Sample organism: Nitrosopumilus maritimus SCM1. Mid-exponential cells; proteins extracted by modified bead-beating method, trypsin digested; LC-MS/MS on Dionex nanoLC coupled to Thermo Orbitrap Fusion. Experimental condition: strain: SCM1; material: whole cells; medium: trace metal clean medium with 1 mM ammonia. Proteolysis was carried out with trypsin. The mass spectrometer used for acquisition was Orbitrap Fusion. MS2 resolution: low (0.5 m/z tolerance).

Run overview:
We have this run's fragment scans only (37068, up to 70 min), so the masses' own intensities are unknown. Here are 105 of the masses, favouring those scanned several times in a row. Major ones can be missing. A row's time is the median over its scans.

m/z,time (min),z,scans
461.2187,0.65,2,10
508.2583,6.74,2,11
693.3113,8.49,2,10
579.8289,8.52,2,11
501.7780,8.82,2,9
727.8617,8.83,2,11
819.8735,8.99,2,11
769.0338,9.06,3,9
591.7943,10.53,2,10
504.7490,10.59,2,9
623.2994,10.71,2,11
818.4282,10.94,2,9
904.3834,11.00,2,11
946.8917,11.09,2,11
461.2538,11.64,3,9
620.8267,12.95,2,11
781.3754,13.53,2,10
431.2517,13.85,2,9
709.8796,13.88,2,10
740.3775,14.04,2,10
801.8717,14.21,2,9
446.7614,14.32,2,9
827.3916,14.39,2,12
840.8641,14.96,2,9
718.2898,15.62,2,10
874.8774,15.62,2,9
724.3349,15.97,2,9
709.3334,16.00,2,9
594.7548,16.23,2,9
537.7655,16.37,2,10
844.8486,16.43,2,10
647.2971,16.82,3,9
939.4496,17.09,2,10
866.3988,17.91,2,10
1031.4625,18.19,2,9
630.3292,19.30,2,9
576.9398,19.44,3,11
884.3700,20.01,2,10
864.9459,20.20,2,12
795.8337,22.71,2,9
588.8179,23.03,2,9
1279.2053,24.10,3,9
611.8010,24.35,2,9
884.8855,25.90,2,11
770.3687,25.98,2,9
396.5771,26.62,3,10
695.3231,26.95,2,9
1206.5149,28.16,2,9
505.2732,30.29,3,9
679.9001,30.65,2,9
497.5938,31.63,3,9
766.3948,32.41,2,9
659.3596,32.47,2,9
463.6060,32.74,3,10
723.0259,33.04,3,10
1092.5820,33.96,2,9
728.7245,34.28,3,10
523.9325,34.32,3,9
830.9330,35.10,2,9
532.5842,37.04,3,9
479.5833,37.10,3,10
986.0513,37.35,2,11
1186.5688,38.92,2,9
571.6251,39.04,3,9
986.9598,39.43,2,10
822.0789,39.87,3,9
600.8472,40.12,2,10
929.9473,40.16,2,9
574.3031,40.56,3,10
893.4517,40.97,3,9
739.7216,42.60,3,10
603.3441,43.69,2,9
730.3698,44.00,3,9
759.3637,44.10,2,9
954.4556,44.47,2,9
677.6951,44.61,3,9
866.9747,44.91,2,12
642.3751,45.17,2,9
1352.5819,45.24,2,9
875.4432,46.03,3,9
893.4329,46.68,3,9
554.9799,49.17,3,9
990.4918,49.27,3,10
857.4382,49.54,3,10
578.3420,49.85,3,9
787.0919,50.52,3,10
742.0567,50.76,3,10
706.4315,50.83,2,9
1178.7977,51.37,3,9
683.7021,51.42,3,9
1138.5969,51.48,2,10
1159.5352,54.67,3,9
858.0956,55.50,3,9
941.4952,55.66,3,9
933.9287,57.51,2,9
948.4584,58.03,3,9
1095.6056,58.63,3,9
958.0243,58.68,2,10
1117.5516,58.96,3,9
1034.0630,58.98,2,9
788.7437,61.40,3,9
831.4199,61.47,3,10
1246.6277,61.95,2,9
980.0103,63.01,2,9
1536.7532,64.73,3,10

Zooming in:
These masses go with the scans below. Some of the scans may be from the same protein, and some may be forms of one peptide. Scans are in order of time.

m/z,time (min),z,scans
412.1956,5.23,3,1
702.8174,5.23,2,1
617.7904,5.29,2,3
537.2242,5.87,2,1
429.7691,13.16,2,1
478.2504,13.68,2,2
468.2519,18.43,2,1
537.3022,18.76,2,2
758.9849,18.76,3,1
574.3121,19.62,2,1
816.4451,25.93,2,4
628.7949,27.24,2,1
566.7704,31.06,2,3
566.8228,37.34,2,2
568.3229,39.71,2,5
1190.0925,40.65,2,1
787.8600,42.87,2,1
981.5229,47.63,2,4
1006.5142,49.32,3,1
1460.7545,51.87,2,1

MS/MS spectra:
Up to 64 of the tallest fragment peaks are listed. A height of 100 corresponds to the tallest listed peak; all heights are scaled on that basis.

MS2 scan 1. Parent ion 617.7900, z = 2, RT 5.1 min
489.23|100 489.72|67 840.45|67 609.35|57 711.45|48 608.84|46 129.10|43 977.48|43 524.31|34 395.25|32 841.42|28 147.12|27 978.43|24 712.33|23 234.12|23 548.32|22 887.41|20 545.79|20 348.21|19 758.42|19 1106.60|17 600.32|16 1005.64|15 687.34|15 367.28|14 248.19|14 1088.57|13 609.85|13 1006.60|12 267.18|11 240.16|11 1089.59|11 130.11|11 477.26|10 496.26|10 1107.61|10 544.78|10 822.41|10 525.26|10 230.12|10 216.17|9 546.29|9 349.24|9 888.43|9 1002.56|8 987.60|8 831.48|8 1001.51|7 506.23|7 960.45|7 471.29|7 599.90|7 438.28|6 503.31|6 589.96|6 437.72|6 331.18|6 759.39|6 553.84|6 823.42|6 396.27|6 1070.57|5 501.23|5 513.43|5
Leading candidate: GSIHEYAENSK [very strong]
Protein: Abortive phage infection protein C-terminal domain-containing protein (Nmar_1444, A9A3S8)
Peaks accounted for:
489.23|100 [y8 2+] 489.72|67 [n/a] 840.45|67 [y7] 609.35|57 [n/a] 711.45|48 [y6] 608.84|46 [parent-H2O 2+] 129.10|43 [y1-H2O] 977.48|43 [y8] 524.31|34 [b5] 395.25|32 [b4] 841.42|28 [y7 iso1] 147.12|27 [y1] 978.43|24 [y8 iso1] 712.33|23 [y6 iso1] 234.12|23 [y2] 548.32|22 [y5] 887.41|20 [b8] 545.79|20 [y9 2+] 348.21|19 [y3] 758.42|19 [b7] 1106.60|17 [n/a] 600.32|16 [n/a] 1005.64|15 [n/a] 687.34|15 [b6] 367.28|14 [a4] 248.19|14 [n/a] 1088.57|13 [b10] 609.85|13 [n/a] 1006.60|12 [n/a] 267.18|11 [n/a] 240.16|11 [b3-H2O] 1089.59|11 [b10 iso1] 130.11|11 [n/a] 477.26|10 [y4] 496.26|10 [a5] 1107.61|10 [n/a] 544.78|10 [b10 2+] 822.41|10 [y7-H2O] 525.26|10 [b5 iso1] 230.12|10 [a3] 216.17|9 [y2-H2O] 546.29|9 [n/a] 349.24|9 [n/a] 888.43|9 [b8 iso1] 1002.56|8 [n/a] 987.60|8 [n/a] 831.48|8 [n/a] 1001.51|7 [b9] 506.23|7 [b5-H2O] 960.45|7 [y8-NH3] 471.29|7 [n/a] 599.90|7 [n/a] 438.28|6 [n/a] 503.31|6 [n/a] 589.96|6 [n/a] 437.72|6 [n/a] 331.18|6 [y3-NH3] 759.39|6 [b7 iso1] 553.84|6 [n/a] 823.42|6 [n/a] 396.27|6 [b4 iso1] 1070.57|5 [b10-H2O] 501.23|5 [b9 2+] 513.43|5 [n/a]

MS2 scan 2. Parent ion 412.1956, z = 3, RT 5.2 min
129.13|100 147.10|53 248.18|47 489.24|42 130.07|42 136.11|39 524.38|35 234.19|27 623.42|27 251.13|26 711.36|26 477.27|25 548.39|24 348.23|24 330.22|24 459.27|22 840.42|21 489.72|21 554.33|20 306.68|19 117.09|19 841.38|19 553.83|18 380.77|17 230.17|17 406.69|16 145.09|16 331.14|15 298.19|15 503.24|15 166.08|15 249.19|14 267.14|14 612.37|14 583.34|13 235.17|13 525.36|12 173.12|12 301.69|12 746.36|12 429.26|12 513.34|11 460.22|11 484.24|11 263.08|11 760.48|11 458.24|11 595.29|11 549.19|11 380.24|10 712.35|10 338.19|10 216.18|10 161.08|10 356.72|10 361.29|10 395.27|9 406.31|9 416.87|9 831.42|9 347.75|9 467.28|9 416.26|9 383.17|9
The same neutral mass as scan 1, at another charge and at about the same time. Shared peaks include that scan's y1, y2, y3, y4, y5, y6, y7 and y8 2+.
Leading candidate: GSIHEYAENSK [very strong]
Protein: Abortive phage infection protein C-terminal domain-containing protein (Nmar_1444, A9A3S8)
Peaks accounted for:
129.13|100 [y1-H2O] 147.10|53 [y1] 248.18|47 [n/a] 489.24|42 [y8 2+] 130.07|42 [n/a] 136.11|39 [imm Y] 524.38|35 [b5] 234.19|27 [y2] 623.42|27 [n/a] 251.13|26 [n/a] 711.36|26 [y6] 477.27|25 [y4] 548.39|24 [y5] 348.23|24 [y3] 330.22|24 [y3-H2O] 459.27|22 [y4-H2O] 840.42|21 [y7] 489.72|21 [n/a] 554.33|20 [n/a] 306.68|19 [n/a] 117.09|19 [a2] 841.38|19 [n/a] 553.83|18 [n/a] 380.77|17 [n/a] 230.17|17 [a3] 406.69|16 [n/a] 145.09|16 [b2] 331.14|15 [n/a] 298.19|15 [n/a] 503.24|15 [n/a] 166.08|15 [n/a] 249.19|14 [n/a] 267.14|14 [n/a] 612.37|14 [n/a] 583.34|13 [n/a] 235.17|13 [n/a] 525.36|12 [b5 iso1] 173.12|12 [n/a] 301.69|12 [n/a] 746.36|12 [n/a] 429.26|12 [n/a] 513.34|11 [n/a] 460.22|11 [n/a] 484.24|11 [n/a] 263.08|11 [n/a] 760.48|11 [n/a] 458.24|11 [n/a] 595.29|11 [n/a] 549.19|11 [n/a] 380.24|10 [n/a] 712.35|10 [y6 iso1] 338.19|10 [n/a] 216.18|10 [y2-H2O] 161.08|10 [n/a] 356.72|10 [n/a] 361.29|10 [n/a] 395.27|9 [b4] 406.31|9 [n/a] 416.87|9 [n/a] 831.42|9 [n/a] 347.75|9 [n/a] 467.28|9 [n/a] 416.26|9 [n/a] 383.17|9 [n/a]

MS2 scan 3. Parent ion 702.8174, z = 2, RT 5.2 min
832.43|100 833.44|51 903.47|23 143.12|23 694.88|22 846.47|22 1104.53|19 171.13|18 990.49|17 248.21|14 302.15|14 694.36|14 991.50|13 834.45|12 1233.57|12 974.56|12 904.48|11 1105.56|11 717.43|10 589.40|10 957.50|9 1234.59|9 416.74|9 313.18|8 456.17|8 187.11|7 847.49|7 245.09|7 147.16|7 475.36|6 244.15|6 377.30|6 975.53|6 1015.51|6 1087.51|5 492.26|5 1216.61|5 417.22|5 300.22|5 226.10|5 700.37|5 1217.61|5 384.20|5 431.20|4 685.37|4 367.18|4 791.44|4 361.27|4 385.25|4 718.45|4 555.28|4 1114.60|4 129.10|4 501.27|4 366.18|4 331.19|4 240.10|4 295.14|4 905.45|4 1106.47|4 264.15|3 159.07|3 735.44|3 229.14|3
Leading candidate: ADDEQEQNNITK [very strong]
Protein: Abortive phage infection protein C-terminal domain-containing protein (Nmar_1444, A9A3S8)
Peaks accounted for:
832.43|100 [n/a] 833.44|51 [n/a] 903.47|23 [n/a] 143.12|23 [n/a] 694.88|22 [n/a] 846.47|22 [y7] 1104.53|19 [n/a] 171.13|18 [n/a] 990.49|17 [n/a] 248.21|14 [y2] 302.15|14 [b3] 694.36|14 [n/a] 991.50|13 [n/a] 834.45|12 [n/a] 1233.57|12 [n/a] 974.56|12 [y8] 904.48|11 [n/a] 1105.56|11 [n/a] 717.43|10 [y6] 589.40|10 [y5] 957.50|9 [y8-NH3] 1234.59|9 [n/a] 416.74|9 [n/a] 313.18|8 [n/a] 456.17|8 [n/a] 187.11|7 [b2] 847.49|7 [y7 iso1] 245.09|7 [n/a] 147.16|7 [y1] 475.36|6 [y4] 244.15|6 [n/a] 377.30|6 [n/a] 975.53|6 [y8 iso1] 1015.51|6 [n/a] 1087.51|5 [n/a] 492.26|5 [n/a] 1216.61|5 [n/a] 417.22|5 [n/a] 300.22|5 [n/a] 226.10|5 [n/a] 700.37|5 [y6-NH3] 1217.61|5 [n/a] 384.20|5 [n/a] 431.20|4 [b4] 685.37|4 [n/a] 367.18|4 [n/a] 791.44|4 [n/a] 361.27|4 [y3] 385.25|4 [n/a] 718.45|4 [y6 iso1] 555.28|4 [n/a] 1114.60|4 [n/a] 129.10|4 [y1-H2O] 501.27|4 [n/a] 366.18|4 [n/a] 331.19|4 [n/a] 240.10|4 [n/a] 295.14|4 [n/a] 905.45|4 [n/a] 1106.47|4 [n/a] 264.15|3 [n/a] 159.07|3 [a2] 735.44|3 [n/a] 229.14|3 [n/a]

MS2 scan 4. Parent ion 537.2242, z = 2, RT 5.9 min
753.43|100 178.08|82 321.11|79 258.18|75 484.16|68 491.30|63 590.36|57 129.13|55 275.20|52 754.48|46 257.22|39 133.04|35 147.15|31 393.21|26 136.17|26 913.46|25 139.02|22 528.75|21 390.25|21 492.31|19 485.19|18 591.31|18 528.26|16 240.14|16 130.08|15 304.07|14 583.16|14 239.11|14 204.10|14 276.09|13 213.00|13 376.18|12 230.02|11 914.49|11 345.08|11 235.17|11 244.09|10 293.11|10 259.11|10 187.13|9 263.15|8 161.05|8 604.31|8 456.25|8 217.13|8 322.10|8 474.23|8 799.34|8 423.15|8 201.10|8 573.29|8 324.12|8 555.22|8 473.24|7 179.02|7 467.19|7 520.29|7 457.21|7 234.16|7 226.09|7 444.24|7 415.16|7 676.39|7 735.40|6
Leading candidate: C(cam)C(cam)YVTDQK [very strong]
Protein: Abortive phage infection protein C-terminal domain-containing protein (Nmar_1444, A9A3S8)
Peaks accounted for:
753.43|100 [y6] 178.08|82 [n/a] 321.11|79 [b2] 258.18|75 [y2-NH3] 484.16|68 [b3] 491.30|63 [y4] 590.36|57 [y5] 129.13|55 [y1-H2O] 275.20|52 [y2] 754.48|46 [y6 iso1] 257.22|39 [y2-H2O] 133.04|35 [a1] 147.15|31 [y1] 393.21|26 [n/a] 136.17|26 [imm Y] 913.46|25 [y7] 139.02|22 [n/a] 528.75|21 [n/a] 390.25|21 [y3] 492.31|19 [y4 iso1] 485.19|18 [b3 iso1] 591.31|18 [y5 iso1] 528.26|16 [parent-H2O 2+] 240.14|16 [n/a] 130.08|15 [n/a] 304.07|14 [n/a] 583.16|14 [b4] 239.11|14 [n/a] 204.10|14 [n/a] 276.09|13 [n/a] 213.00|13 [n/a] 376.18|12 [n/a] 230.02|11 [n/a] 914.49|11 [y7 iso1] 345.08|11 [n/a] 235.17|11 [n/a] 244.09|10 [n/a] 293.11|10 [a2] 259.11|10 [n/a] 187.13|9 [n/a] 263.15|8 [n/a] 161.05|8 [n/a] 604.31|8 [n/a] 456.25|8 [a3] 217.13|8 [n/a] 322.10|8 [n/a] 474.23|8 [y4-NH3] 799.34|8 [b6] 423.15|8 [n/a] 201.10|8 [n/a] 573.29|8 [y5-NH3] 324.12|8 [n/a] 555.22|8 [a4] 473.24|7 [y4-H2O] 179.02|7 [n/a] 467.19|7 [n/a] 520.29|7 [n/a] 457.21|7 [n/a] 234.16|7 [n/a] 226.09|7 [n/a] 444.24|7 [n/a] 415.16|7 [n/a] 676.39|7 [n/a] 735.40|6 [y6-H2O]

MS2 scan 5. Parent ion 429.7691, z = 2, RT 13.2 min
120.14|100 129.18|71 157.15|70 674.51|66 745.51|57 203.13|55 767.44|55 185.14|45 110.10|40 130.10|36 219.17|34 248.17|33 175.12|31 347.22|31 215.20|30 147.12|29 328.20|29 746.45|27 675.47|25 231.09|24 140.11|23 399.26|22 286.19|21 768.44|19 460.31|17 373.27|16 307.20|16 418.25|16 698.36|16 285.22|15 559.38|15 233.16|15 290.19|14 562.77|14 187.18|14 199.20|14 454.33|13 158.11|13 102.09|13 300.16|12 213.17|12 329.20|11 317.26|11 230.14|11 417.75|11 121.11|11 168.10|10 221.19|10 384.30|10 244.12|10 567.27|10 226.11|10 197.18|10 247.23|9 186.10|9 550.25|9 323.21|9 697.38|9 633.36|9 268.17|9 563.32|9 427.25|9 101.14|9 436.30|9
Leading candidate: LADVIVTK [very strong]
Protein: Abortive phage infection protein C-terminal domain-containing protein (Nmar_1444, A9A3S8)
Peaks accounted for:
120.14|100 [n/a] 129.18|71 [y1-H2O] 157.15|70 [a2] 674.51|66 [y6] 745.51|57 [y7] 203.13|55 [n/a] 767.44|55 [n/a] 185.14|45 [b2] 110.10|40 [n/a] 130.10|36 [n/a] 219.17|34 [n/a] 248.17|33 [y2] 175.12|31 [n/a] 347.22|31 [y3] 215.20|30 [n/a] 147.12|29 [y1] 328.20|29 [n/a] 746.45|27 [y7 iso1] 675.47|25 [y6 iso1] 231.09|24 [n/a] 140.11|23 [n/a] 399.26|22 [b4] 286.19|21 [n/a] 768.44|19 [n/a] 460.31|17 [y4] 373.27|16 [y7 2+] 307.20|16 [n/a] 418.25|16 [n/a] 698.36|16 [n/a] 285.22|15 [n/a] 559.38|15 [y5] 233.16|15 [n/a] 290.19|14 [n/a] 562.77|14 [n/a] 187.18|14 [n/a] 199.20|14 [n/a] 454.33|13 [n/a] 158.11|13 [n/a] 102.09|13 [n/a] 300.16|12 [b3] 213.17|12 [n/a] 329.20|11 [n/a] 317.26|11 [n/a] 230.14|11 [y2-H2O] 417.75|11 [n/a] 121.11|11 [n/a] 168.10|10 [n/a] 221.19|10 [n/a] 384.30|10 [n/a] 244.12|10 [n/a] 567.27|10 [n/a] 226.11|10 [n/a] 197.18|10 [n/a] 247.23|9 [n/a] 186.10|9 [n/a] 550.25|9 [n/a] 323.21|9 [n/a] 697.38|9 [n/a] 633.36|9 [n/a] 268.17|9 [n/a] 563.32|9 [n/a] 427.25|9 [n/a] 101.14|9 [n/a] 436.30|9 [n/a]

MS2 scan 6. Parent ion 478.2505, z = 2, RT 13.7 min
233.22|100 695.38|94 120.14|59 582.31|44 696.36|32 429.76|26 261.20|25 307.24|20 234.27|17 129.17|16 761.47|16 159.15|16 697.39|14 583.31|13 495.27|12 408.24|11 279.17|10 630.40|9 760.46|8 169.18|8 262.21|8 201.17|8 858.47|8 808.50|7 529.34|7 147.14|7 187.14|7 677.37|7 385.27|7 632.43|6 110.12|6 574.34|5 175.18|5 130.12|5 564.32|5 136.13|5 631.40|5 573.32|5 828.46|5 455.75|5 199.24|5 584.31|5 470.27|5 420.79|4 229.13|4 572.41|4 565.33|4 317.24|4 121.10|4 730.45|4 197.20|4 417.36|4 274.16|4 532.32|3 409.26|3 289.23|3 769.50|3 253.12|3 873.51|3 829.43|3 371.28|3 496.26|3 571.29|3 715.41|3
Leading candidate: FIISSTC(cam)K [very strong]
Protein: Uncharacterized protein (Nmar_0110, A9A149)
Peaks accounted for:
233.22|100 [a2] 695.38|94 [y6] 120.14|59 [n/a] 582.31|44 [y5] 696.36|32 [y6 iso1] 429.76|26 [n/a] 261.20|25 [b2] 307.24|20 [y2] 234.27|17 [n/a] 129.17|16 [y1-H2O] 761.47|16 [n/a] 159.15|16 [n/a] 697.39|14 [n/a] 583.31|13 [y5 iso1] 495.27|12 [y4] 408.24|11 [y3] 279.17|10 [n/a] 630.40|9 [n/a] 760.46|8 [n/a] 169.18|8 [n/a] 262.21|8 [n/a] 201.17|8 [n/a] 858.47|8 [n/a] 808.50|7 [y7] 529.34|7 [n/a] 147.14|7 [y1] 187.14|7 [n/a] 677.37|7 [y6-H2O] 385.27|7 [n/a] 632.43|6 [n/a] 110.12|6 [n/a] 574.34|5 [n/a] 175.18|5 [n/a] 130.12|5 [n/a] 564.32|5 [y5-H2O] 136.13|5 [n/a] 631.40|5 [n/a] 573.32|5 [n/a] 828.46|5 [n/a] 455.75|5 [n/a] 199.24|5 [n/a] 584.31|5 [n/a] 470.27|5 [n/a] 420.79|4 [n/a] 229.13|4 [n/a] 572.41|4 [n/a] 565.33|4 [n/a] 317.24|4 [n/a] 121.10|4 [n/a] 730.45|4 [n/a] 197.20|4 [n/a] 417.36|4 [n/a] 274.16|4 [n/a] 532.32|3 [n/a] 409.26|3 [y3 iso1] 289.23|3 [y2-H2O] 769.50|3 [n/a] 253.12|3 [n/a] 873.51|3 [n/a] 829.43|3 [n/a] 371.28|3 [n/a] 496.26|3 [y4 iso1] 571.29|3 [n/a] 715.41|3 [n/a]

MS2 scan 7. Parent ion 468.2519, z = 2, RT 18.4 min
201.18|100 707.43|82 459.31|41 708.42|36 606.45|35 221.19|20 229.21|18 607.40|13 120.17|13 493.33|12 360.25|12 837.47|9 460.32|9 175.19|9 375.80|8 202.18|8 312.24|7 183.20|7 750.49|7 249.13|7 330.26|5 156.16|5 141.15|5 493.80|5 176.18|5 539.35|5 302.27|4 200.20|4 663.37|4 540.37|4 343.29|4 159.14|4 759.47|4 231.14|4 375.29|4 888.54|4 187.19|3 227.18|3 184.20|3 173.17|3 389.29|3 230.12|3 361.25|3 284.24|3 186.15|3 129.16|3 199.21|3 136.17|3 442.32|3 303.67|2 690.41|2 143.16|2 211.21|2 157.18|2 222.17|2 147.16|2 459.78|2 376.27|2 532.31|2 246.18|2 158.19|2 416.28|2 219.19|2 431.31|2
Leading candidate: DITFVNAR [very strong]
Protein: Uncharacterized protein (Nmar_0110, A9A149)
Peaks accounted for:
201.18|100 [a2] 707.43|82 [y6] 459.31|41 [n/a] 708.42|36 [y6 iso1] 606.45|35 [y5] 221.19|20 [n/a] 229.21|18 [b2] 607.40|13 [y5 iso1] 120.17|13 [imm F] 493.33|12 [n/a] 360.25|12 [y3] 837.47|9 [n/a] 460.32|9 [n/a] 175.19|9 [y1] 375.80|8 [n/a] 202.18|8 [n/a] 312.24|7 [b3-H2O] 183.20|7 [n/a] 750.49|7 [n/a] 249.13|7 [n/a] 330.26|5 [b3] 156.16|5 [n/a] 141.15|5 [n/a] 493.80|5 [n/a] 176.18|5 [n/a] 539.35|5 [n/a] 302.27|4 [a3] 200.20|4 [n/a] 663.37|4 [n/a] 540.37|4 [n/a] 343.29|4 [y3-NH3] 159.14|4 [n/a] 759.47|4 [n/a] 231.14|4 [n/a] 375.29|4 [n/a] 888.54|4 [n/a] 187.19|3 [n/a] 227.18|3 [n/a] 184.20|3 [n/a] 173.17|3 [n/a] 389.29|3 [n/a] 230.12|3 [n/a] 361.25|3 [y3 iso1] 284.24|3 [n/a] 186.15|3 [n/a] 129.16|3 [n/a] 199.21|3 [n/a] 136.17|3 [n/a] 442.32|3 [y4-NH3] 303.67|2 [n/a] 690.41|2 [n/a] 143.16|2 [n/a] 211.21|2 [b2-H2O] 157.18|2 [n/a] 222.17|2 [n/a] 147.16|2 [n/a] 459.78|2 [n/a] 376.27|2 [n/a] 532.31|2 [n/a] 246.18|2 [y2] 158.19|2 [n/a] 416.28|2 [n/a] 219.19|2 [n/a] 431.31|2 [n/a]

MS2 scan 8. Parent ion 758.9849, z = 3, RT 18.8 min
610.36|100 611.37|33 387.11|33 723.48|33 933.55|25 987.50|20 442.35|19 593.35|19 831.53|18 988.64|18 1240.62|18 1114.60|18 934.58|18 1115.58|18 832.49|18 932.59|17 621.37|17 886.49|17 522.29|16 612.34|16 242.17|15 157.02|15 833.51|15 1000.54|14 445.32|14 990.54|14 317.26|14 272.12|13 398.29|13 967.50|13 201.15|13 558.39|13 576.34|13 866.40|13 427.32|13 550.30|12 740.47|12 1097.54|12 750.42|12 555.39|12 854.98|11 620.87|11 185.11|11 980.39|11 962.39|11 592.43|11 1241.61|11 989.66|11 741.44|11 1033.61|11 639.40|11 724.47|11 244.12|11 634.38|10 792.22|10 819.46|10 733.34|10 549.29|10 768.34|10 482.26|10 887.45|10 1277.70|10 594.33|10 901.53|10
Leading candidate: QC(cam)DYAGDSTYNNYLPDNHK [very strong]
Protein: Abortive phage infection protein C-terminal domain-containing protein (Nmar_1444, A9A3S8)
Peaks accounted for:
610.36|100 [y5] 611.37|33 [y5 iso1] 387.11|33 [b3-NH3] 723.48|33 [y6] 933.55|25 [n/a] 987.50|20 [b17-H2O 2+] 442.35|19 [n/a] 593.35|19 [y5-NH3] 831.53|18 [n/a] 988.64|18 [n/a] 1240.62|18 [n/a] 1114.60|18 [y9] 934.58|18 [n/a] 1115.58|18 [n/a] 832.49|18 [n/a] 932.59|17 [n/a] 621.37|17 [n/a] 886.49|17 [y7] 522.29|16 [n/a] 612.34|16 [n/a] 242.17|15 [n/a] 157.02|15 [n/a] 833.51|15 [n/a] 1000.54|14 [y8] 445.32|14 [n/a] 990.54|14 [n/a] 317.26|14 [n/a] 272.12|13 [b2-NH3] 398.29|13 [y3] 967.50|13 [n/a] 201.15|13 [n/a] 558.39|13 [n/a] 576.34|13 [n/a] 866.40|13 [n/a] 427.32|13 [n/a] 550.30|12 [n/a] 740.47|12 [n/a] 1097.54|12 [y9-NH3] 750.42|12 [n/a] 555.39|12 [n/a] 854.98|11 [y15 2+] 620.87|11 [n/a] 185.11|11 [n/a] 980.39|11 [b9-H2O] 962.39|11 [n/a] 592.43|11 [n/a] 1241.61|11 [n/a] 989.66|11 [n/a] 741.44|11 [n/a] 1033.61|11 [n/a] 639.40|11 [y10 2+] 724.47|11 [y6 iso1] 244.12|11 [n/a] 634.38|10 [n/a] 792.22|10 [n/a] 819.46|10 [y14 2+] 733.34|10 [y12 2+] 549.29|10 [n/a] 768.34|10 [n/a] 482.26|10 [n/a] 887.45|10 [y7 iso1] 1277.70|10 [y10] 594.33|10 [n/a] 901.53|10 [n/a]

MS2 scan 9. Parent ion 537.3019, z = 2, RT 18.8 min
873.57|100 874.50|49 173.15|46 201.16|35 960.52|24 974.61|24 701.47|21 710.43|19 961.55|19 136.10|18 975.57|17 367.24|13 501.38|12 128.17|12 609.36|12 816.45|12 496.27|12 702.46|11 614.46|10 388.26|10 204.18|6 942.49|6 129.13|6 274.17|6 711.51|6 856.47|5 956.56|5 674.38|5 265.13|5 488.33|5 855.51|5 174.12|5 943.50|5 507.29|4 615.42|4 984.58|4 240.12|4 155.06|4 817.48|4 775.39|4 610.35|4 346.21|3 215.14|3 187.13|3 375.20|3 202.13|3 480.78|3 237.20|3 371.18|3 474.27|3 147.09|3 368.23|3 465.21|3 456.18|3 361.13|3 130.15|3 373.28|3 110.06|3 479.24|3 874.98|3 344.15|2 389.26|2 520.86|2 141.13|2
Leading candidate: VTGDSLINVR [very strong]
Protein: Uncharacterized protein (Nmar_1712, A9A2T1)
Peaks accounted for:
873.57|100 [y8] 874.50|49 [y8 iso1] 173.15|46 [a2] 201.16|35 [b2] 960.52|24 [n/a] 974.61|24 [y9] 701.47|21 [y6] 710.43|19 [n/a] 961.55|19 [n/a] 136.10|18 [n/a] 975.57|17 [y9 iso1] 367.24|13 [n/a] 501.38|12 [y4] 128.17|12 [n/a] 609.36|12 [n/a] 816.45|12 [y7] 496.27|12 [n/a] 702.46|11 [y6 iso1] 614.46|10 [y5] 388.26|10 [y3] 204.18|6 [n/a] 942.49|6 [n/a] 129.13|6 [n/a] 274.17|6 [y2] 711.51|6 [n/a] 856.47|5 [y8-NH3] 956.56|5 [y9-H2O] 674.38|5 [n/a] 265.13|5 [n/a] 488.33|5 [n/a] 855.51|5 [y8-H2O] 174.12|5 [n/a] 943.50|5 [n/a] 507.29|4 [n/a] 615.42|4 [y5 iso1] 984.58|4 [n/a] 240.12|4 [b3-H2O] 155.06|4 [n/a] 817.48|4 [y7 iso1] 775.39|4 [n/a] 610.35|4 [n/a] 346.21|3 [n/a] 215.14|3 [n/a] 187.13|3 [n/a] 375.20|3 [n/a] 202.13|3 [n/a] 480.78|3 [n/a] 237.20|3 [n/a] 371.18|3 [y3-NH3] 474.27|3 [n/a] 147.09|3 [n/a] 368.23|3 [n/a] 465.21|3 [n/a] 456.18|3 [n/a] 361.13|3 [n/a] 130.15|3 [n/a] 373.28|3 [b4] 110.06|3 [n/a] 479.24|3 [n/a] 874.98|3 [n/a] 344.15|2 [n/a] 389.26|2 [y3 iso1] 520.86|2 [n/a] 141.13|2 [n/a]

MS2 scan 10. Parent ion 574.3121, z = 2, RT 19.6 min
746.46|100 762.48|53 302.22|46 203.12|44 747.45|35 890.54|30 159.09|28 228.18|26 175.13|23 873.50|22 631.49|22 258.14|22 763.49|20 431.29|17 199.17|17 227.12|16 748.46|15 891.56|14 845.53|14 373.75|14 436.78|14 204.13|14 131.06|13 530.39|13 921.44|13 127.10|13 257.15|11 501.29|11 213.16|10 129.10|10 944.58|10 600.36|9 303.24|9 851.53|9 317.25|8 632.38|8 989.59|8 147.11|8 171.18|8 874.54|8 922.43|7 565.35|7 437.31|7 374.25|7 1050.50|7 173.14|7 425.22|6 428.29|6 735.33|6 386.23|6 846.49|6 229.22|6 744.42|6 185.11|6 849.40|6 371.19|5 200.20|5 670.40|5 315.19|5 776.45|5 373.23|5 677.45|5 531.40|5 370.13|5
Leading candidate: SAVQMTVNLGK [very strong]
Protein: Riboflavin synthase (Nmar_1617, A9A635)
Peaks accounted for:
746.46|100 [n/a] 762.48|53 [y7] 302.22|46 [n/a] 203.12|44 [n/a] 747.45|35 [n/a] 890.54|30 [y8] 159.09|28 [b2] 228.18|26 [n/a] 175.13|23 [n/a] 873.50|22 [y8-NH3] 631.49|22 [y6] 258.14|22 [b3] 763.49|20 [y7 iso1] 431.29|17 [y4] 199.17|17 [n/a] 227.12|16 [n/a] 748.46|15 [n/a] 891.56|14 [y8 iso1] 845.53|14 [n/a] 373.75|14 [n/a] 436.78|14 [y8-H2O 2+] 204.13|14 [y2] 131.06|13 [a2] 530.39|13 [y5] 921.44|13 [n/a] 127.10|13 [n/a] 257.15|11 [n/a] 501.29|11 [n/a] 213.16|10 [n/a] 129.10|10 [y1-H2O] 944.58|10 [b9] 600.36|9 [b6-H2O] 303.24|9 [n/a] 851.53|9 [n/a] 317.25|8 [y3] 632.38|8 [y6 iso1] 989.59|8 [y9] 147.11|8 [y1] 171.18|8 [n/a] 874.54|8 [y8-NH3 iso1] 922.43|7 [n/a] 565.35|7 [parent-H2O 2+] 437.31|7 [n/a] 374.25|7 [n/a] 1050.50|7 [n/a] 173.14|7 [n/a] 425.22|6 [n/a] 428.29|6 [n/a] 735.33|6 [n/a] 386.23|6 [b4] 846.49|6 [n/a] 229.22|6 [n/a] 744.42|6 [y7-H2O] 185.11|6 [n/a] 849.40|6 [n/a] 371.19|5 [n/a] 200.20|5 [n/a] 670.40|5 [n/a] 315.19|5 [n/a] 776.45|5 [n/a] 373.23|5 [n/a] 677.45|5 [n/a] 531.40|5 [y5 iso1] 370.13|5 [n/a]

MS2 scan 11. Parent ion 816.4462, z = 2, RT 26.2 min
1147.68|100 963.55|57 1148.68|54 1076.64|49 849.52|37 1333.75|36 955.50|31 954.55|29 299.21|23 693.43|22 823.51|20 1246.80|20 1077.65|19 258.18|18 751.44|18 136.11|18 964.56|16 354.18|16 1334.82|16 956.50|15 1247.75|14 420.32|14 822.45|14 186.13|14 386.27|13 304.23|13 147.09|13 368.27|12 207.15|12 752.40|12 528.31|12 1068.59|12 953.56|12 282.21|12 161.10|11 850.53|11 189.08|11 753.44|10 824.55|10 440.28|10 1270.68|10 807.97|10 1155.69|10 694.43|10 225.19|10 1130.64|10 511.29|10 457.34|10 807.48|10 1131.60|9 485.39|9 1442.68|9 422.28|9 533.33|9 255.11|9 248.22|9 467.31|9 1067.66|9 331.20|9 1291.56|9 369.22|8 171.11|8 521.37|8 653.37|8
Leading candidate: IGQSVALNGVC(cam)LTATK [very strong]
Protein: Riboflavin synthase (Nmar_1617, A9A635)
Peaks accounted for:
1147.68|100 [y11] 963.55|57 [y9] 1148.68|54 [y11 iso1] 1076.64|49 [y10] 849.52|37 [y8] 1333.75|36 [y13] 955.50|31 [n/a] 954.55|29 [n/a] 299.21|23 [b3] 693.43|22 [y6] 823.51|20 [b9-NH3] 1246.80|20 [y12] 1077.65|19 [y10 iso1] 258.18|18 [n/a] 751.44|18 [n/a] 136.11|18 [n/a] 964.56|16 [y9 iso1] 354.18|16 [n/a] 1334.82|16 [y13 iso1] 956.50|15 [n/a] 1247.75|14 [y12 iso1] 420.32|14 [y4] 822.45|14 [b9-H2O] 186.13|14 [n/a] 386.27|13 [b4] 304.23|13 [n/a] 147.09|13 [y1] 368.27|12 [b4-H2O] 207.15|12 [n/a] 752.40|12 [n/a] 528.31|12 [a6] 1068.59|12 [n/a] 953.56|12 [n/a] 282.21|12 [b3-NH3] 161.10|11 [n/a] 850.53|11 [y8 iso1] 189.08|11 [n/a] 753.44|10 [n/a] 824.55|10 [b9-NH3 iso1] 440.28|10 [n/a] 1270.68|10 [n/a] 807.97|10 [n/a] 1155.69|10 [n/a] 694.43|10 [y6 iso1] 225.19|10 [n/a] 1130.64|10 [y11-NH3] 511.29|10 [n/a] 457.34|10 [a5] 807.48|10 [parent-H2O 2+] 1131.60|9 [n/a] 485.39|9 [b5] 1442.68|9 [n/a] 422.28|9 [n/a] 533.33|9 [y5] 255.11|9 [n/a] 248.22|9 [y2] 467.31|9 [b5-H2O] 1067.66|9 [n/a] 331.20|9 [n/a] 1291.56|9 [n/a] 369.22|8 [n/a] 171.11|8 [b2] 521.37|8 [n/a] 653.37|8 [n/a]

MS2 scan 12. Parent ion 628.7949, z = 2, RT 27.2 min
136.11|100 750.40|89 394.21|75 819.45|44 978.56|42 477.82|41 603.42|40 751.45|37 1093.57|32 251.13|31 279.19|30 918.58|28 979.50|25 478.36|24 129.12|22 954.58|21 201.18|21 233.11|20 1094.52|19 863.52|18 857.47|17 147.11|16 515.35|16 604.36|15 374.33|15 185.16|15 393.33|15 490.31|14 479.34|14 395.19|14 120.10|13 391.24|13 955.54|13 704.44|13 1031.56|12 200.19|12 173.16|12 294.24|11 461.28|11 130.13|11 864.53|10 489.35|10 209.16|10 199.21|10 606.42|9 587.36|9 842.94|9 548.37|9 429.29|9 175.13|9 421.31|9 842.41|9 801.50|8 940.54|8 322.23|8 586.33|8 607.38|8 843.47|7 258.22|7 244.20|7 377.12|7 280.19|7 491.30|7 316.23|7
Leading candidate: YDDIFNDNLK [very strong]
Protein: Abortive phage infection protein C-terminal domain-containing protein (Nmar_1444, A9A3S8)
Peaks accounted for:
136.11|100 [n/a] 750.40|89 [y6] 394.21|75 [b3] 819.45|44 [n/a] 978.56|42 [y8] 477.82|41 [n/a] 603.42|40 [y5] 751.45|37 [y6 iso1] 1093.57|32 [y9] 251.13|31 [a2] 279.19|30 [b2] 918.58|28 [n/a] 979.50|25 [y8 iso1] 478.36|24 [n/a] 129.12|22 [y1-H2O] 954.58|21 [n/a] 201.18|21 [n/a] 233.11|20 [n/a] 1094.52|19 [y9 iso1] 863.52|18 [y7] 857.47|17 [n/a] 147.11|16 [y1] 515.35|16 [n/a] 604.36|15 [y5 iso1] 374.33|15 [y3] 185.16|15 [n/a] 393.33|15 [n/a] 490.31|14 [n/a] 479.34|14 [n/a] 395.19|14 [b3 iso1] 120.10|13 [imm F] 391.24|13 [n/a] 955.54|13 [n/a] 704.44|13 [n/a] 1031.56|12 [n/a] 200.19|12 [n/a] 173.16|12 [n/a] 294.24|11 [n/a] 461.28|11 [n/a] 130.13|11 [n/a] 864.53|10 [y7 iso1] 489.35|10 [y4] 209.16|10 [n/a] 199.21|10 [n/a] 606.42|9 [n/a] 587.36|9 [n/a] 842.94|9 [n/a] 548.37|9 [n/a] 429.29|9 [n/a] 175.13|9 [n/a] 421.31|9 [n/a] 842.41|9 [n/a] 801.50|8 [n/a] 940.54|8 [n/a] 322.23|8 [n/a] 586.33|8 [y5-NH3] 607.38|8 [n/a] 843.47|7 [n/a] 258.22|7 [n/a] 244.20|7 [n/a] 377.12|7 [b3-NH3] 280.19|7 [n/a] 491.30|7 [n/a] 316.23|7 [n/a]

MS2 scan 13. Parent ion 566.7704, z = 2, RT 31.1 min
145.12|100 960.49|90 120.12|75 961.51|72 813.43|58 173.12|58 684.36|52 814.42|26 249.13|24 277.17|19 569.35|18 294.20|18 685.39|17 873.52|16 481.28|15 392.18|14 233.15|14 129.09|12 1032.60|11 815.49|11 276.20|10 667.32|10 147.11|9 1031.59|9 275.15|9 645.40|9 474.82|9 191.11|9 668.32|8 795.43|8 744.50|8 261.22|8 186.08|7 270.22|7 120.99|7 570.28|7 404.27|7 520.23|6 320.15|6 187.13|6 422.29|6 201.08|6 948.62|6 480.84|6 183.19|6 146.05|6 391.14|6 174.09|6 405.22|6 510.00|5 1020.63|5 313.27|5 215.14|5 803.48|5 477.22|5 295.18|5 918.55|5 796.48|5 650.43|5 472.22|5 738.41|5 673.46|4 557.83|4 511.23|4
Leading candidate: TAFEDFQFK [very strong]
Protein: Uncharacterized protein (Nmar_1712, A9A2T1)
Peaks accounted for:
145.12|100 [a2] 960.49|90 [y7] 120.12|75 [imm F] 961.51|72 [n/a] 813.43|58 [y6] 173.12|58 [b2] 684.36|52 [y5] 814.42|26 [y6 iso1] 249.13|24 [n/a] 277.17|19 [y2-NH3] 569.35|18 [y4] 294.20|18 [y2] 685.39|17 [y5 iso1] 873.52|16 [n/a] 481.28|15 [n/a] 392.18|14 [n/a] 233.15|14 [n/a] 129.09|12 [y1-H2O] 1032.60|11 [n/a] 815.49|11 [n/a] 276.20|10 [y2-H2O] 667.32|10 [y5-NH3] 147.11|9 [y1] 1031.59|9 [y8] 275.15|9 [n/a] 645.40|9 [n/a] 474.82|9 [n/a] 191.11|9 [n/a] 668.32|8 [n/a] 795.43|8 [y6-H2O] 744.50|8 [n/a] 261.22|8 [n/a] 186.08|7 [n/a] 270.22|7 [n/a] 120.99|7 [n/a] 570.28|7 [y4 iso1] 404.27|7 [y3-H2O] 520.23|6 [n/a] 320.15|6 [b3] 187.13|6 [n/a] 422.29|6 [y3] 201.08|6 [n/a] 948.62|6 [n/a] 480.84|6 [y7 2+] 183.19|6 [n/a] 146.05|6 [n/a] 391.14|6 [n/a] 174.09|6 [n/a] 405.22|6 [n/a] 510.00|5 [n/a] 1020.63|5 [n/a] 313.27|5 [n/a] 215.14|5 [n/a] 803.48|5 [n/a] 477.22|5 [n/a] 295.18|5 [n/a] 918.55|5 [n/a] 796.48|5 [n/a] 650.43|5 [n/a] 472.22|5 [n/a] 738.41|5 [n/a] 673.46|4 [n/a] 557.83|4 [parent-H2O 2+] 511.23|4 [n/a]

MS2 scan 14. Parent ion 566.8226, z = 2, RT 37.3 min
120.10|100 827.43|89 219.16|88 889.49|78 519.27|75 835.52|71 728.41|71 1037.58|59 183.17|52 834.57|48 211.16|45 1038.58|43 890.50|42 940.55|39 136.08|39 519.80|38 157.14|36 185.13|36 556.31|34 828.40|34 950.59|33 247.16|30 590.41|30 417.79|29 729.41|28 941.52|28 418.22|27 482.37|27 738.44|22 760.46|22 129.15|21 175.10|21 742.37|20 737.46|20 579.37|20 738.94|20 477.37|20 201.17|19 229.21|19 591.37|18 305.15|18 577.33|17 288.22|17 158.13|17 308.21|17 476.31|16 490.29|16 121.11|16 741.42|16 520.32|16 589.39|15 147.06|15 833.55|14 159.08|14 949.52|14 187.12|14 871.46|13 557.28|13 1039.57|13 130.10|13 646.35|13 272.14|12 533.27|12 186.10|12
Leading candidate: ALDPFLTSLR [very strong]
Protein: Uncharacterized protein (Nmar_1712, A9A2T1)
Peaks accounted for:
120.10|100 [imm F] 827.43|89 [b8-H2O] 219.16|88 [n/a] 889.49|78 [n/a] 519.27|75 [n/a] 835.52|71 [n/a] 728.41|71 [n/a] 1037.58|59 [n/a] 183.17|52 [n/a] 834.57|48 [n/a] 211.16|45 [n/a] 1038.58|43 [n/a] 890.50|42 [n/a] 940.55|39 [b9-H2O] 136.08|39 [n/a] 519.80|38 [n/a] 157.14|36 [a2] 185.13|36 [b2] 556.31|34 [n/a] 828.40|34 [b8-H2O iso1] 950.59|33 [n/a] 247.16|30 [n/a] 590.41|30 [n/a] 417.79|29 [n/a] 729.41|28 [n/a] 941.52|28 [b9-H2O iso1] 418.22|27 [n/a] 482.37|27 [n/a] 738.44|22 [n/a] 760.46|22 [n/a] 129.15|21 [n/a] 175.10|21 [y1] 742.37|20 [n/a] 737.46|20 [n/a] 579.37|20 [n/a] 738.94|20 [n/a] 477.37|20 [n/a] 201.17|19 [n/a] 229.21|19 [n/a] 591.37|18 [n/a] 305.15|18 [n/a] 577.33|17 [n/a] 288.22|17 [y2] 158.13|17 [n/a] 308.21|17 [n/a] 476.31|16 [y4] 490.29|16 [n/a] 121.11|16 [n/a] 741.42|16 [n/a] 520.32|16 [n/a] 589.39|15 [y5] 147.06|15 [n/a] 833.55|14 [y7] 159.08|14 [n/a] 949.52|14 [n/a] 187.12|14 [n/a] 871.46|13 [n/a] 557.28|13 [n/a] 1039.57|13 [n/a] 130.10|13 [n/a] 646.35|13 [n/a] 272.14|12 [a3] 533.27|12 [n/a] 186.10|12 [n/a]

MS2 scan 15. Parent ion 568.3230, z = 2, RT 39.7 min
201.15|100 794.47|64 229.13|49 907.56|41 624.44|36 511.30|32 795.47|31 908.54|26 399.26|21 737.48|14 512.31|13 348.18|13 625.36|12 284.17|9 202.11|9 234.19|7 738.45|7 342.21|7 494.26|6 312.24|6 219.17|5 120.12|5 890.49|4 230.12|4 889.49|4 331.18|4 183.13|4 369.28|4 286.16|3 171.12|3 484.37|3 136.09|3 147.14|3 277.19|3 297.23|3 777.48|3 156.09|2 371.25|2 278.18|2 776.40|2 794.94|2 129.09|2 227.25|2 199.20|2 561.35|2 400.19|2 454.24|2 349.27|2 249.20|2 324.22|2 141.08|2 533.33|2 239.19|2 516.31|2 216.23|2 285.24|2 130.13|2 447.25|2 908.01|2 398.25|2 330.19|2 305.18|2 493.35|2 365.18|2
Leading candidate: DILGIIYNSK [very strong]
Protein: Uncharacterized protein (Nmar_0110, A9A149)
Peaks accounted for:
201.15|100 [a2] 794.47|64 [y7] 229.13|49 [b2] 907.56|41 [y8] 624.44|36 [y5] 511.30|32 [y4] 795.47|31 [n/a] 908.54|26 [n/a] 399.26|21 [b4] 737.48|14 [y6] 512.31|13 [n/a] 348.18|13 [y3] 625.36|12 [n/a] 284.17|9 [n/a] 202.11|9 [n/a] 234.19|7 [y2] 738.45|7 [y6 iso1] 342.21|7 [b3] 494.26|6 [n/a] 312.24|6 [n/a] 219.17|5 [n/a] 120.12|5 [n/a] 890.49|4 [y8-NH3] 230.12|4 [n/a] 889.49|4 [y8-H2O] 331.18|4 [y3-NH3] 183.13|4 [n/a] 369.28|4 [y6 2+] 286.16|3 [n/a] 171.12|3 [n/a] 484.37|3 [a5] 136.09|3 [imm Y] 147.14|3 [y1] 277.19|3 [n/a] 297.23|3 [n/a] 777.48|3 [y7-NH3] 156.09|2 [n/a] 371.25|2 [a4] 278.18|2 [n/a] 776.40|2 [y7-H2O] 794.94|2 [n/a] 129.09|2 [y1-H2O] 227.25|2 [n/a] 199.20|2 [n/a] 561.35|2 [n/a] 400.19|2 [b4 iso1] 454.24|2 [y8 2+] 349.27|2 [n/a] 249.20|2 [n/a] 324.22|2 [b3-H2O] 141.08|2 [n/a] 533.33|2 [n/a] 239.19|2 [n/a] 516.31|2 [n/a] 216.23|2 [n/a] 285.24|2 [n/a] 130.13|2 [n/a] 447.25|2 [n/a] 908.01|2 [n/a] 398.25|2 [n/a] 330.19|2 [n/a] 305.18|2 [n/a] 493.35|2 [n/a] 365.18|2 [n/a]

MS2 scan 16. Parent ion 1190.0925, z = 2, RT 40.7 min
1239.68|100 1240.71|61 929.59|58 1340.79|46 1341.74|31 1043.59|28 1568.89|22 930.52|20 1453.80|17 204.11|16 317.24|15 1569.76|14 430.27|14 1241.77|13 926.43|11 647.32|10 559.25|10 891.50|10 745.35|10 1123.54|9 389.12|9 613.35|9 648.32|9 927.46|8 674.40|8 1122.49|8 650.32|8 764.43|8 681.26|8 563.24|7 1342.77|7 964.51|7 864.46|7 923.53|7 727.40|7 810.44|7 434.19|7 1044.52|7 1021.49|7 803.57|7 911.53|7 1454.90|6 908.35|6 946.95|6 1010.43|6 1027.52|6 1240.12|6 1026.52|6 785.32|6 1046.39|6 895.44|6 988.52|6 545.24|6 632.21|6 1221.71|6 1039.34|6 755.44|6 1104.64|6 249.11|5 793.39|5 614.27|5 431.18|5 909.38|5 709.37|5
Leading candidate: YLSENGFDITPVNPSADEILGK [very strong]
Protein: CoA-binding domain protein (Nmar_0982, A9A3E6)
Peaks accounted for:
1239.68|100 [y12] 1240.71|61 [n/a] 929.59|58 [y9] 1340.79|46 [y13] 1341.74|31 [y13 iso1] 1043.59|28 [y10] 1568.89|22 [y15] 930.52|20 [y9 iso1] 1453.80|17 [y14] 204.11|16 [y2] 317.24|15 [y3] 1569.76|14 [y15 iso1] 430.27|14 [y4] 1241.77|13 [n/a] 926.43|11 [b8] 647.32|10 [b6-NH3] 559.25|10 [y5] 891.50|10 [n/a] 745.35|10 [y7] 1123.54|9 [b10-NH3] 389.12|9 [n/a] 613.35|9 [n/a] 648.32|9 [n/a] 927.46|8 [n/a] 674.40|8 [y6] 1122.49|8 [b10-H2O] 650.32|8 [n/a] 764.43|8 [n/a] 681.26|8 [n/a] 563.24|7 [n/a] 1342.77|7 [n/a] 964.51|7 [n/a] 864.46|7 [n/a] 923.53|7 [n/a] 727.40|7 [n/a] 810.44|7 [n/a] 434.19|7 [n/a] 1044.52|7 [y10 iso1] 1021.49|7 [b9-H2O] 803.57|7 [n/a] 911.53|7 [y9-H2O] 1454.90|6 [y14 iso1] 908.35|6 [b8-H2O] 946.95|6 [n/a] 1010.43|6 [n/a] 1027.52|6 [n/a] 1240.12|6 [n/a] 1026.52|6 [y10-NH3] 785.32|6 [n/a] 1046.39|6 [n/a] 895.44|6 [n/a] 988.52|6 [n/a] 545.24|6 [n/a] 632.21|6 [n/a] 1221.71|6 [y12-H2O] 1039.34|6 [n/a] 755.44|6 [n/a] 1104.64|6 [n/a] 249.11|5 [a2] 793.39|5 [b7-H2O] 614.27|5 [n/a] 431.18|5 [y4 iso1] 909.38|5 [n/a] 709.37|5 [n/a]

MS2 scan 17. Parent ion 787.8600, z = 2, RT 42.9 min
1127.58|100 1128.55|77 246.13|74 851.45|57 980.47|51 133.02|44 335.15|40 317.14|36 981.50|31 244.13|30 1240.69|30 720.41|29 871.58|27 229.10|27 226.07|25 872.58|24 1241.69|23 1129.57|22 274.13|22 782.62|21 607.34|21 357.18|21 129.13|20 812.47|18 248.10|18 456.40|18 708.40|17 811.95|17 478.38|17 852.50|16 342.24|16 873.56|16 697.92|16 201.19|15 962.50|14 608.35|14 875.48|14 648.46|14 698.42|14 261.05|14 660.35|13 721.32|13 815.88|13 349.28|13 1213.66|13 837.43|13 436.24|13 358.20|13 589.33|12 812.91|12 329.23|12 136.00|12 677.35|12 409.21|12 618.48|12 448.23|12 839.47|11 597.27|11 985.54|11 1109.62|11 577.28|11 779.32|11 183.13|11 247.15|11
Leading candidate: SSC(cam)IFEMIEETTK [very strong]
Protein: Riboflavin synthase (Nmar_1617, A9A635)
Peaks accounted for:
1127.58|100 [y9] 1128.55|77 [y9 iso1] 246.13|74 [n/a] 851.45|57 [y7] 980.47|51 [y8] 133.02|44 [n/a] 335.15|40 [b3] 317.14|36 [b3-H2O] 981.50|31 [y8 iso1] 244.13|30 [n/a] 1240.69|30 [y10] 720.41|29 [y6] 871.58|27 [n/a] 229.10|27 [n/a] 226.07|25 [n/a] 872.58|24 [n/a] 1241.69|23 [y10 iso1] 1129.57|22 [n/a] 274.13|22 [n/a] 782.62|21 [n/a] 607.34|21 [y5] 357.18|21 [n/a] 129.13|20 [y1-H2O] 812.47|18 [n/a] 248.10|18 [y2] 456.40|18 [n/a] 708.40|17 [n/a] 811.95|17 [n/a] 478.38|17 [y4] 852.50|16 [y7 iso1] 342.24|16 [n/a] 873.56|16 [n/a] 697.92|16 [n/a] 201.19|15 [n/a] 962.50|14 [y8-H2O] 608.35|14 [n/a] 875.48|14 [n/a] 648.46|14 [n/a] 698.42|14 [n/a] 261.05|14 [n/a] 660.35|13 [n/a] 721.32|13 [y6 iso1] 815.88|13 [n/a] 349.28|13 [y3] 1213.66|13 [n/a] 837.43|13 [b7-H2O] 436.24|13 [n/a] 358.20|13 [n/a] 589.33|12 [y5-H2O] 812.91|12 [n/a] 329.23|12 [n/a] 136.00|12 [n/a] 677.35|12 [n/a] 409.21|12 [n/a] 618.48|12 [n/a] 448.23|12 [b4] 839.47|11 [n/a] 597.27|11 [n/a] 985.54|11 [n/a] 1109.62|11 [n/a] 577.28|11 [b5-H2O] 779.32|11 [n/a] 183.13|11 [n/a] 247.15|11 [n/a]

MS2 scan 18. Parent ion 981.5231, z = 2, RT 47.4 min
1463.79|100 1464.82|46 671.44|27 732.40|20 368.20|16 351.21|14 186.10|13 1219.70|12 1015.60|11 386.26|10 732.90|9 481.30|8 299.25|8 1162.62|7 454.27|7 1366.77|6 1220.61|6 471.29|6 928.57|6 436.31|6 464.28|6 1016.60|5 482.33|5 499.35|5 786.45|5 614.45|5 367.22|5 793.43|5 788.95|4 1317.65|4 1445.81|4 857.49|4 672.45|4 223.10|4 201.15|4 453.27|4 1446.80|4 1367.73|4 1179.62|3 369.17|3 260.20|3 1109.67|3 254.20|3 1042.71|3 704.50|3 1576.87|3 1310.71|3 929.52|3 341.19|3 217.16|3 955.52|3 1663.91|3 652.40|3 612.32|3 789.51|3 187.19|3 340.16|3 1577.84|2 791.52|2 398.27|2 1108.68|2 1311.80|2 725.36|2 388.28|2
Leading candidate: GQLSLPFGFSAADGPGSIIK [very strong]
Protein: Uncharacterized protein (Nmar_1712, A9A2T1)
Peaks accounted for:
1463.79|100 [y15] 1464.82|46 [y15 iso1] 671.44|27 [y7] 732.40|20 [y15 2+] 368.20|16 [b4-H2O] 351.21|14 [n/a] 186.10|13 [b2] 1219.70|12 [y13] 1015.60|11 [y11] 386.26|10 [b4] 732.90|9 [n/a] 481.30|8 [b5-H2O] 299.25|8 [b3] 1162.62|7 [y12] 454.27|7 [n/a] 1366.77|6 [y14] 1220.61|6 [y13 iso1] 471.29|6 [a5] 928.57|6 [y10] 436.31|6 [n/a] 464.28|6 [n/a] 1016.60|5 [n/a] 482.33|5 [n/a] 499.35|5 [n/a] 786.45|5 [y8] 614.45|5 [y6] 367.22|5 [n/a] 793.43|5 [n/a] 788.95|4 [y16 2+] 1317.65|4 [n/a] 1445.81|4 [n/a] 857.49|4 [y9] 672.45|4 [y7 iso1] 223.10|4 [n/a] 201.15|4 [n/a] 453.27|4 [n/a] 1446.80|4 [n/a] 1367.73|4 [y14 iso1] 1179.62|3 [n/a] 369.17|3 [n/a] 260.20|3 [y2] 1109.67|3 [n/a] 254.20|3 [n/a] 1042.71|3 [n/a] 704.50|3 [n/a] 1576.87|3 [y16] 1310.71|3 [n/a] 929.52|3 [n/a] 341.19|3 [n/a] 217.16|3 [n/a] 955.52|3 [n/a] 1663.91|3 [y17] 652.40|3 [n/a] 612.32|3 [n/a] 789.51|3 [n/a] 187.19|3 [n/a] 340.16|3 [n/a] 1577.84|2 [y16 iso1] 791.52|2 [n/a] 398.27|2 [n/a] 1108.68|2 [n/a] 1311.80|2 [n/a] 725.36|2 [b7-H2O] 388.28|2 [n/a]

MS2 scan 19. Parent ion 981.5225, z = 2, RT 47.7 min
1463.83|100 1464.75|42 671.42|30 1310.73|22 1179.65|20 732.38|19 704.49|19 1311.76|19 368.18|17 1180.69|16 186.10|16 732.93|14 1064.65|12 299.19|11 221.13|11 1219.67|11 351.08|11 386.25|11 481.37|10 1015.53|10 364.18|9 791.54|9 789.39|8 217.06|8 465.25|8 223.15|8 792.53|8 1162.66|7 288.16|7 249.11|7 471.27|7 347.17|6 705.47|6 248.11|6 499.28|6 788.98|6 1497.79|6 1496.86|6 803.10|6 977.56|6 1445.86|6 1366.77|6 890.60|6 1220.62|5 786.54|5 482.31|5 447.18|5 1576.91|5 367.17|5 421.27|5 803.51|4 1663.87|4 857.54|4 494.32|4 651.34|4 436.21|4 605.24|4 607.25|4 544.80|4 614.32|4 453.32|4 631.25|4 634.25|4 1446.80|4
The same precursor as scan 18 and at about the same time. The peaks in common include scan 18's y12, y13, y14, y15, y15 2+, y16, y16 2+ and y17.
Leading candidate: GQLSLPFGFSAADGPGSIIK [very strong]
Protein: Uncharacterized protein (Nmar_1712, A9A2T1)
Peaks accounted for:
1463.83|100 [y15] 1464.75|42 [y15 iso1] 671.42|30 [y7] 1310.73|22 [n/a] 1179.65|20 [n/a] 732.38|19 [y15 2+] 704.49|19 [n/a] 1311.76|19 [n/a] 368.18|17 [b4-H2O] 1180.69|16 [n/a] 186.10|16 [b2] 732.93|14 [n/a] 1064.65|12 [n/a] 299.19|11 [b3] 221.13|11 [n/a] 1219.67|11 [y13] 351.08|11 [n/a] 386.25|11 [b4] 481.37|10 [b5-H2O] 1015.53|10 [y11] 364.18|9 [n/a] 791.54|9 [n/a] 789.39|8 [y16 2+] 217.06|8 [n/a] 465.25|8 [n/a] 223.15|8 [n/a] 792.53|8 [n/a] 1162.66|7 [y12] 288.16|7 [n/a] 249.11|7 [n/a] 471.27|7 [a5] 347.17|6 [n/a] 705.47|6 [n/a] 248.11|6 [n/a] 499.28|6 [n/a] 788.98|6 [n/a] 1497.79|6 [n/a] 1496.86|6 [n/a] 803.10|6 [n/a] 977.56|6 [n/a] 1445.86|6 [n/a] 1366.77|6 [y14] 890.60|6 [n/a] 1220.62|5 [y13 iso1] 786.54|5 [y8] 482.31|5 [n/a] 447.18|5 [n/a] 1576.91|5 [y16] 367.17|5 [n/a] 421.27|5 [n/a] 803.51|4 [n/a] 1663.87|4 [y17] 857.54|4 [y9] 494.32|4 [n/a] 651.34|4 [n/a] 436.21|4 [n/a] 605.24|4 [n/a] 607.25|4 [n/a] 544.80|4 [n/a] 614.32|4 [y6] 453.32|4 [n/a] 631.25|4 [n/a] 634.25|4 [n/a] 1446.80|4 [n/a]

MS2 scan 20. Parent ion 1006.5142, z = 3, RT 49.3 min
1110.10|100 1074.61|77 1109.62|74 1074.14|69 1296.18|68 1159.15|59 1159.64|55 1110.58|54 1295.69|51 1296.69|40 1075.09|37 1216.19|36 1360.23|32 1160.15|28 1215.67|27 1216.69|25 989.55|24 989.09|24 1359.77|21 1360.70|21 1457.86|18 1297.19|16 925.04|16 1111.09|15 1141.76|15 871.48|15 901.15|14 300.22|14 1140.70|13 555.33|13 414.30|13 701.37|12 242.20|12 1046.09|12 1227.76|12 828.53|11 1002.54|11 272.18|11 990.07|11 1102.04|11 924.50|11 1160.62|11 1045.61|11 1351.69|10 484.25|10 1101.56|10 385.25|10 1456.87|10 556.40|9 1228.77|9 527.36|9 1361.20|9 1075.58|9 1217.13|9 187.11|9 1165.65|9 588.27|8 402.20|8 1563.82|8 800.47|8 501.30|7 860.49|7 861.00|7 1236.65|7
Leading candidate: DAIQC(cam)LVAGIEQRPTEAYSSPAQFLPR [very strong]
Protein: Abortive phage infection protein C-terminal domain-containing protein (Nmar_1444, A9A3S8)
Peaks accounted for:
1110.10|100 [n/a] 1074.61|77 [n/a] 1109.62|74 [y20 2+] 1074.14|69 [y19 2+] 1296.18|68 [n/a] 1159.15|59 [y21 2+] 1159.64|55 [n/a] 1110.58|54 [n/a] 1295.69|51 [y23 2+] 1296.69|40 [n/a] 1075.09|37 [n/a] 1216.19|36 [n/a] 1360.23|32 [n/a] 1160.15|28 [n/a] 1215.67|27 [y22 2+] 1216.69|25 [n/a] 989.55|24 [n/a] 989.09|24 [y17 2+] 1359.77|21 [y24 2+] 1360.70|21 [n/a] 1457.86|18 [n/a] 1297.19|16 [n/a] 925.04|16 [n/a] 1111.09|15 [n/a] 1141.76|15 [n/a] 871.48|15 [b8] 901.15|14 [n/a] 300.22|14 [b3] 1140.70|13 [n/a] 555.33|13 [n/a] 414.30|13 [n/a] 701.37|12 [b6] 242.20|12 [n/a] 1046.09|12 [n/a] 1227.76|12 [n/a] 828.53|11 [y7] 1002.54|11 [y9] 272.18|11 [y2] 990.07|11 [n/a] 1102.04|11 [n/a] 924.50|11 [y16 2+] 1160.62|11 [n/a] 1045.61|11 [y18 2+] 1351.69|10 [n/a] 484.25|10 [n/a] 1101.56|10 [n/a] 385.25|10 [y3] 1456.87|10 [n/a] 556.40|9 [n/a] 1228.77|9 [n/a] 527.36|9 [n/a] 1361.20|9 [n/a] 1075.58|9 [n/a] 1217.13|9 [n/a] 187.11|9 [b2] 1165.65|9 [y10] 588.27|8 [b5] 402.20|8 [n/a] 1563.82|8 [y14] 800.47|8 [b7] 501.30|7 [n/a] 860.49|7 [y15 2+] 861.00|7 [n/a] 1236.65|7 [y11]

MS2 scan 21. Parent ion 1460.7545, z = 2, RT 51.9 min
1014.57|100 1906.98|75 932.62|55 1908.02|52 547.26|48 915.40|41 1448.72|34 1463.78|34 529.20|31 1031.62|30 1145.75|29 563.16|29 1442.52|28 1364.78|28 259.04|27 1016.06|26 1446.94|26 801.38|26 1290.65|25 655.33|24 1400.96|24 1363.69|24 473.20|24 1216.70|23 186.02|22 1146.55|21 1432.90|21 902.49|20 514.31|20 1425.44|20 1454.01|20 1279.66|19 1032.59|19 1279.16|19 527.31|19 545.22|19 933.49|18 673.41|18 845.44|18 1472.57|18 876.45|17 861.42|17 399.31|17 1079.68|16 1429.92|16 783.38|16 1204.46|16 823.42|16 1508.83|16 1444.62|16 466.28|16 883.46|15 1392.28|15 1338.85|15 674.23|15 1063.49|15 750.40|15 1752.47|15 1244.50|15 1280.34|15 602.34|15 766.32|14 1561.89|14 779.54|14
Leading candidate: IEVEAGDSNVPFTVVFANVGTQDITGIK [strong]
Protein: Uncharacterized protein (Nmar_1712, A9A2T1)
Peaks accounted for:
1014.57|100 [b10] 1906.98|75 [y18] 932.62|55 [y9] 1908.02|52 [y18 iso1] 547.26|48 [n/a] 915.40|41 [b9] 1448.72|34 [n/a] 1463.78|34 [n/a] 529.20|31 [n/a] 1031.62|30 [y10] 1145.75|29 [y11] 563.16|29 [n/a] 1442.52|28 [n/a] 1364.78|28 [n/a] 259.04|27 [n/a] 1016.06|26 [n/a] 1446.94|26 [n/a] 801.38|26 [b8] 1290.65|25 [n/a] 655.33|24 [n/a] 1400.96|24 [n/a] 1363.69|24 [y13] 473.20|24 [n/a] 1216.70|23 [y12] 186.02|22 [n/a] 1146.55|21 [n/a] 1432.90|21 [n/a] 902.49|20 [n/a] 514.31|20 [a5 or y5-NH3] 1425.44|20 [n/a] 1454.01|20 [n/a] 1279.66|19 [n/a] 1032.59|19 [y10 iso1] 1279.16|19 [n/a] 527.31|19 [n/a] 545.22|19 [n/a] 933.49|18 [y9 iso1] 673.41|18 [n/a] 845.44|18 [n/a] 1472.57|18 [n/a] 876.45|17 [n/a] 861.42|17 [n/a] 399.31|17 [n/a] 1079.68|16 [n/a] 1429.92|16 [n/a] 783.38|16 [b8-H2O] 1204.46|16 [n/a] 823.42|16 [n/a] 1508.83|16 [n/a] 1444.62|16 [n/a] 466.28|16 [n/a] 883.46|15 [n/a] 1392.28|15 [n/a] 1338.85|15 [n/a] 674.23|15 [n/a] 1063.49|15 [n/a] 750.40|15 [n/a] 1752.47|15 [n/a] 1244.50|15 [n/a] 1280.34|15 [n/a] 602.34|15 [n/a] 766.32|14 [n/a] 1561.89|14 [y15] 779.54|14 [n/a]

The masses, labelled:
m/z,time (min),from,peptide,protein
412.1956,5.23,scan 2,GSIHEYAENSK,Abortive phage infection protein C-terminal domain-containing protein (A9A3S8)
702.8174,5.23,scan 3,ADDEQEQNNITK,Abortive phage infection protein C-terminal domain-containing protein (A9A3S8)
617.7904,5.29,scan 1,GSIHEYAENSK,Abortive phage infection protein C-terminal domain-containing protein (A9A3S8)
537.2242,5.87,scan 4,C(cam)C(cam)YVTDQK,Abortive phage infection protein C-terminal domain-containing protein (A9A3S8)
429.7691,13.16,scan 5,LADVIVTK,Abortive phage infection protein C-terminal domain-containing protein (A9A3S8)
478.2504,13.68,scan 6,FIISSTC(cam)K,Uncharacterized protein (A9A149)
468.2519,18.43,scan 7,DITFVNAR,Uncharacterized protein (A9A149)
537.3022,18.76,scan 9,VTGDSLINVR,Uncharacterized protein (A9A2T1)
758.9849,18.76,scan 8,QC(cam)DYAGDSTYNNYLPDNHK,Abortive phage infection protein C-terminal domain-containing protein (A9A3S8)
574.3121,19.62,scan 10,SAVQMTVNLGK,Riboflavin synthase (A9A635)
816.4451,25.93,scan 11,IGQSVALNGVC(cam)LTATK,Riboflavin synthase (A9A635)
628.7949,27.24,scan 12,YDDIFNDNLK,Abortive phage infection protein C-terminal domain-containing protein (A9A3S8)
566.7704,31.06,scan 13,TAFEDFQFK,Uncharacterized protein (A9A2T1)
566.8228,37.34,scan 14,ALDPFLTSLR,Uncharacterized protein (A9A2T1)
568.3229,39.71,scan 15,DILGIIYNSK,Uncharacterized protein (A9A149)
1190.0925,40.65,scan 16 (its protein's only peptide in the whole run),YLSENGFDITPVNPSADEILGK,CoA-binding domain protein (A9A3E6) (rests on one peptide)
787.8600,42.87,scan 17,SSC(cam)IFEMIEETTK,Riboflavin synthase (A9A635)
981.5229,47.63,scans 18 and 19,GQLSLPFGFSAADGPGSIIK,Uncharacterized protein (A9A2T1)
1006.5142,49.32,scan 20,DAIQC(cam)LVAGIEQRPTEAYSSPAQFLPR,Abortive phage infection protein C-terminal domain-containing protein (A9A3S8)
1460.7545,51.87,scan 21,IEVEAGDSNVPFTVVFANVGTQDITGIK,Uncharacterized protein (A9A2T1)

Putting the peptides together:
- Scans 1, 2, 3, 4, 5, 8, 12 and 20: 7 peptides of Abortive phage infection protein C-terminal domain-containing protein (Nmar_1444, A9A3S8). These scans cover residues 37-47, 152-159, 316-327, 376-394, 401-427, 431-440 and 520-527 of its 583 residues.
- Scans 6, 7 and 15: 3 peptides of Uncharacterized protein (Nmar_0110, A9A149). These scans cover residues 16-23 and 62-79 of its 137 residues.
- Scans 9, 13, 14, 18, 19 and 21: 5 peptides of Uncharacterized protein (Nmar_1712, A9A2T1). These scans cover residues 57-104 and 152-180 of its 430 residues.
- Scans 10, 11 and 17: 3 peptides of Riboflavin synthase (Nmar_1617, A9A635). These scans cover residues 26-36, 43-58 and 62-74 of its 197 residues.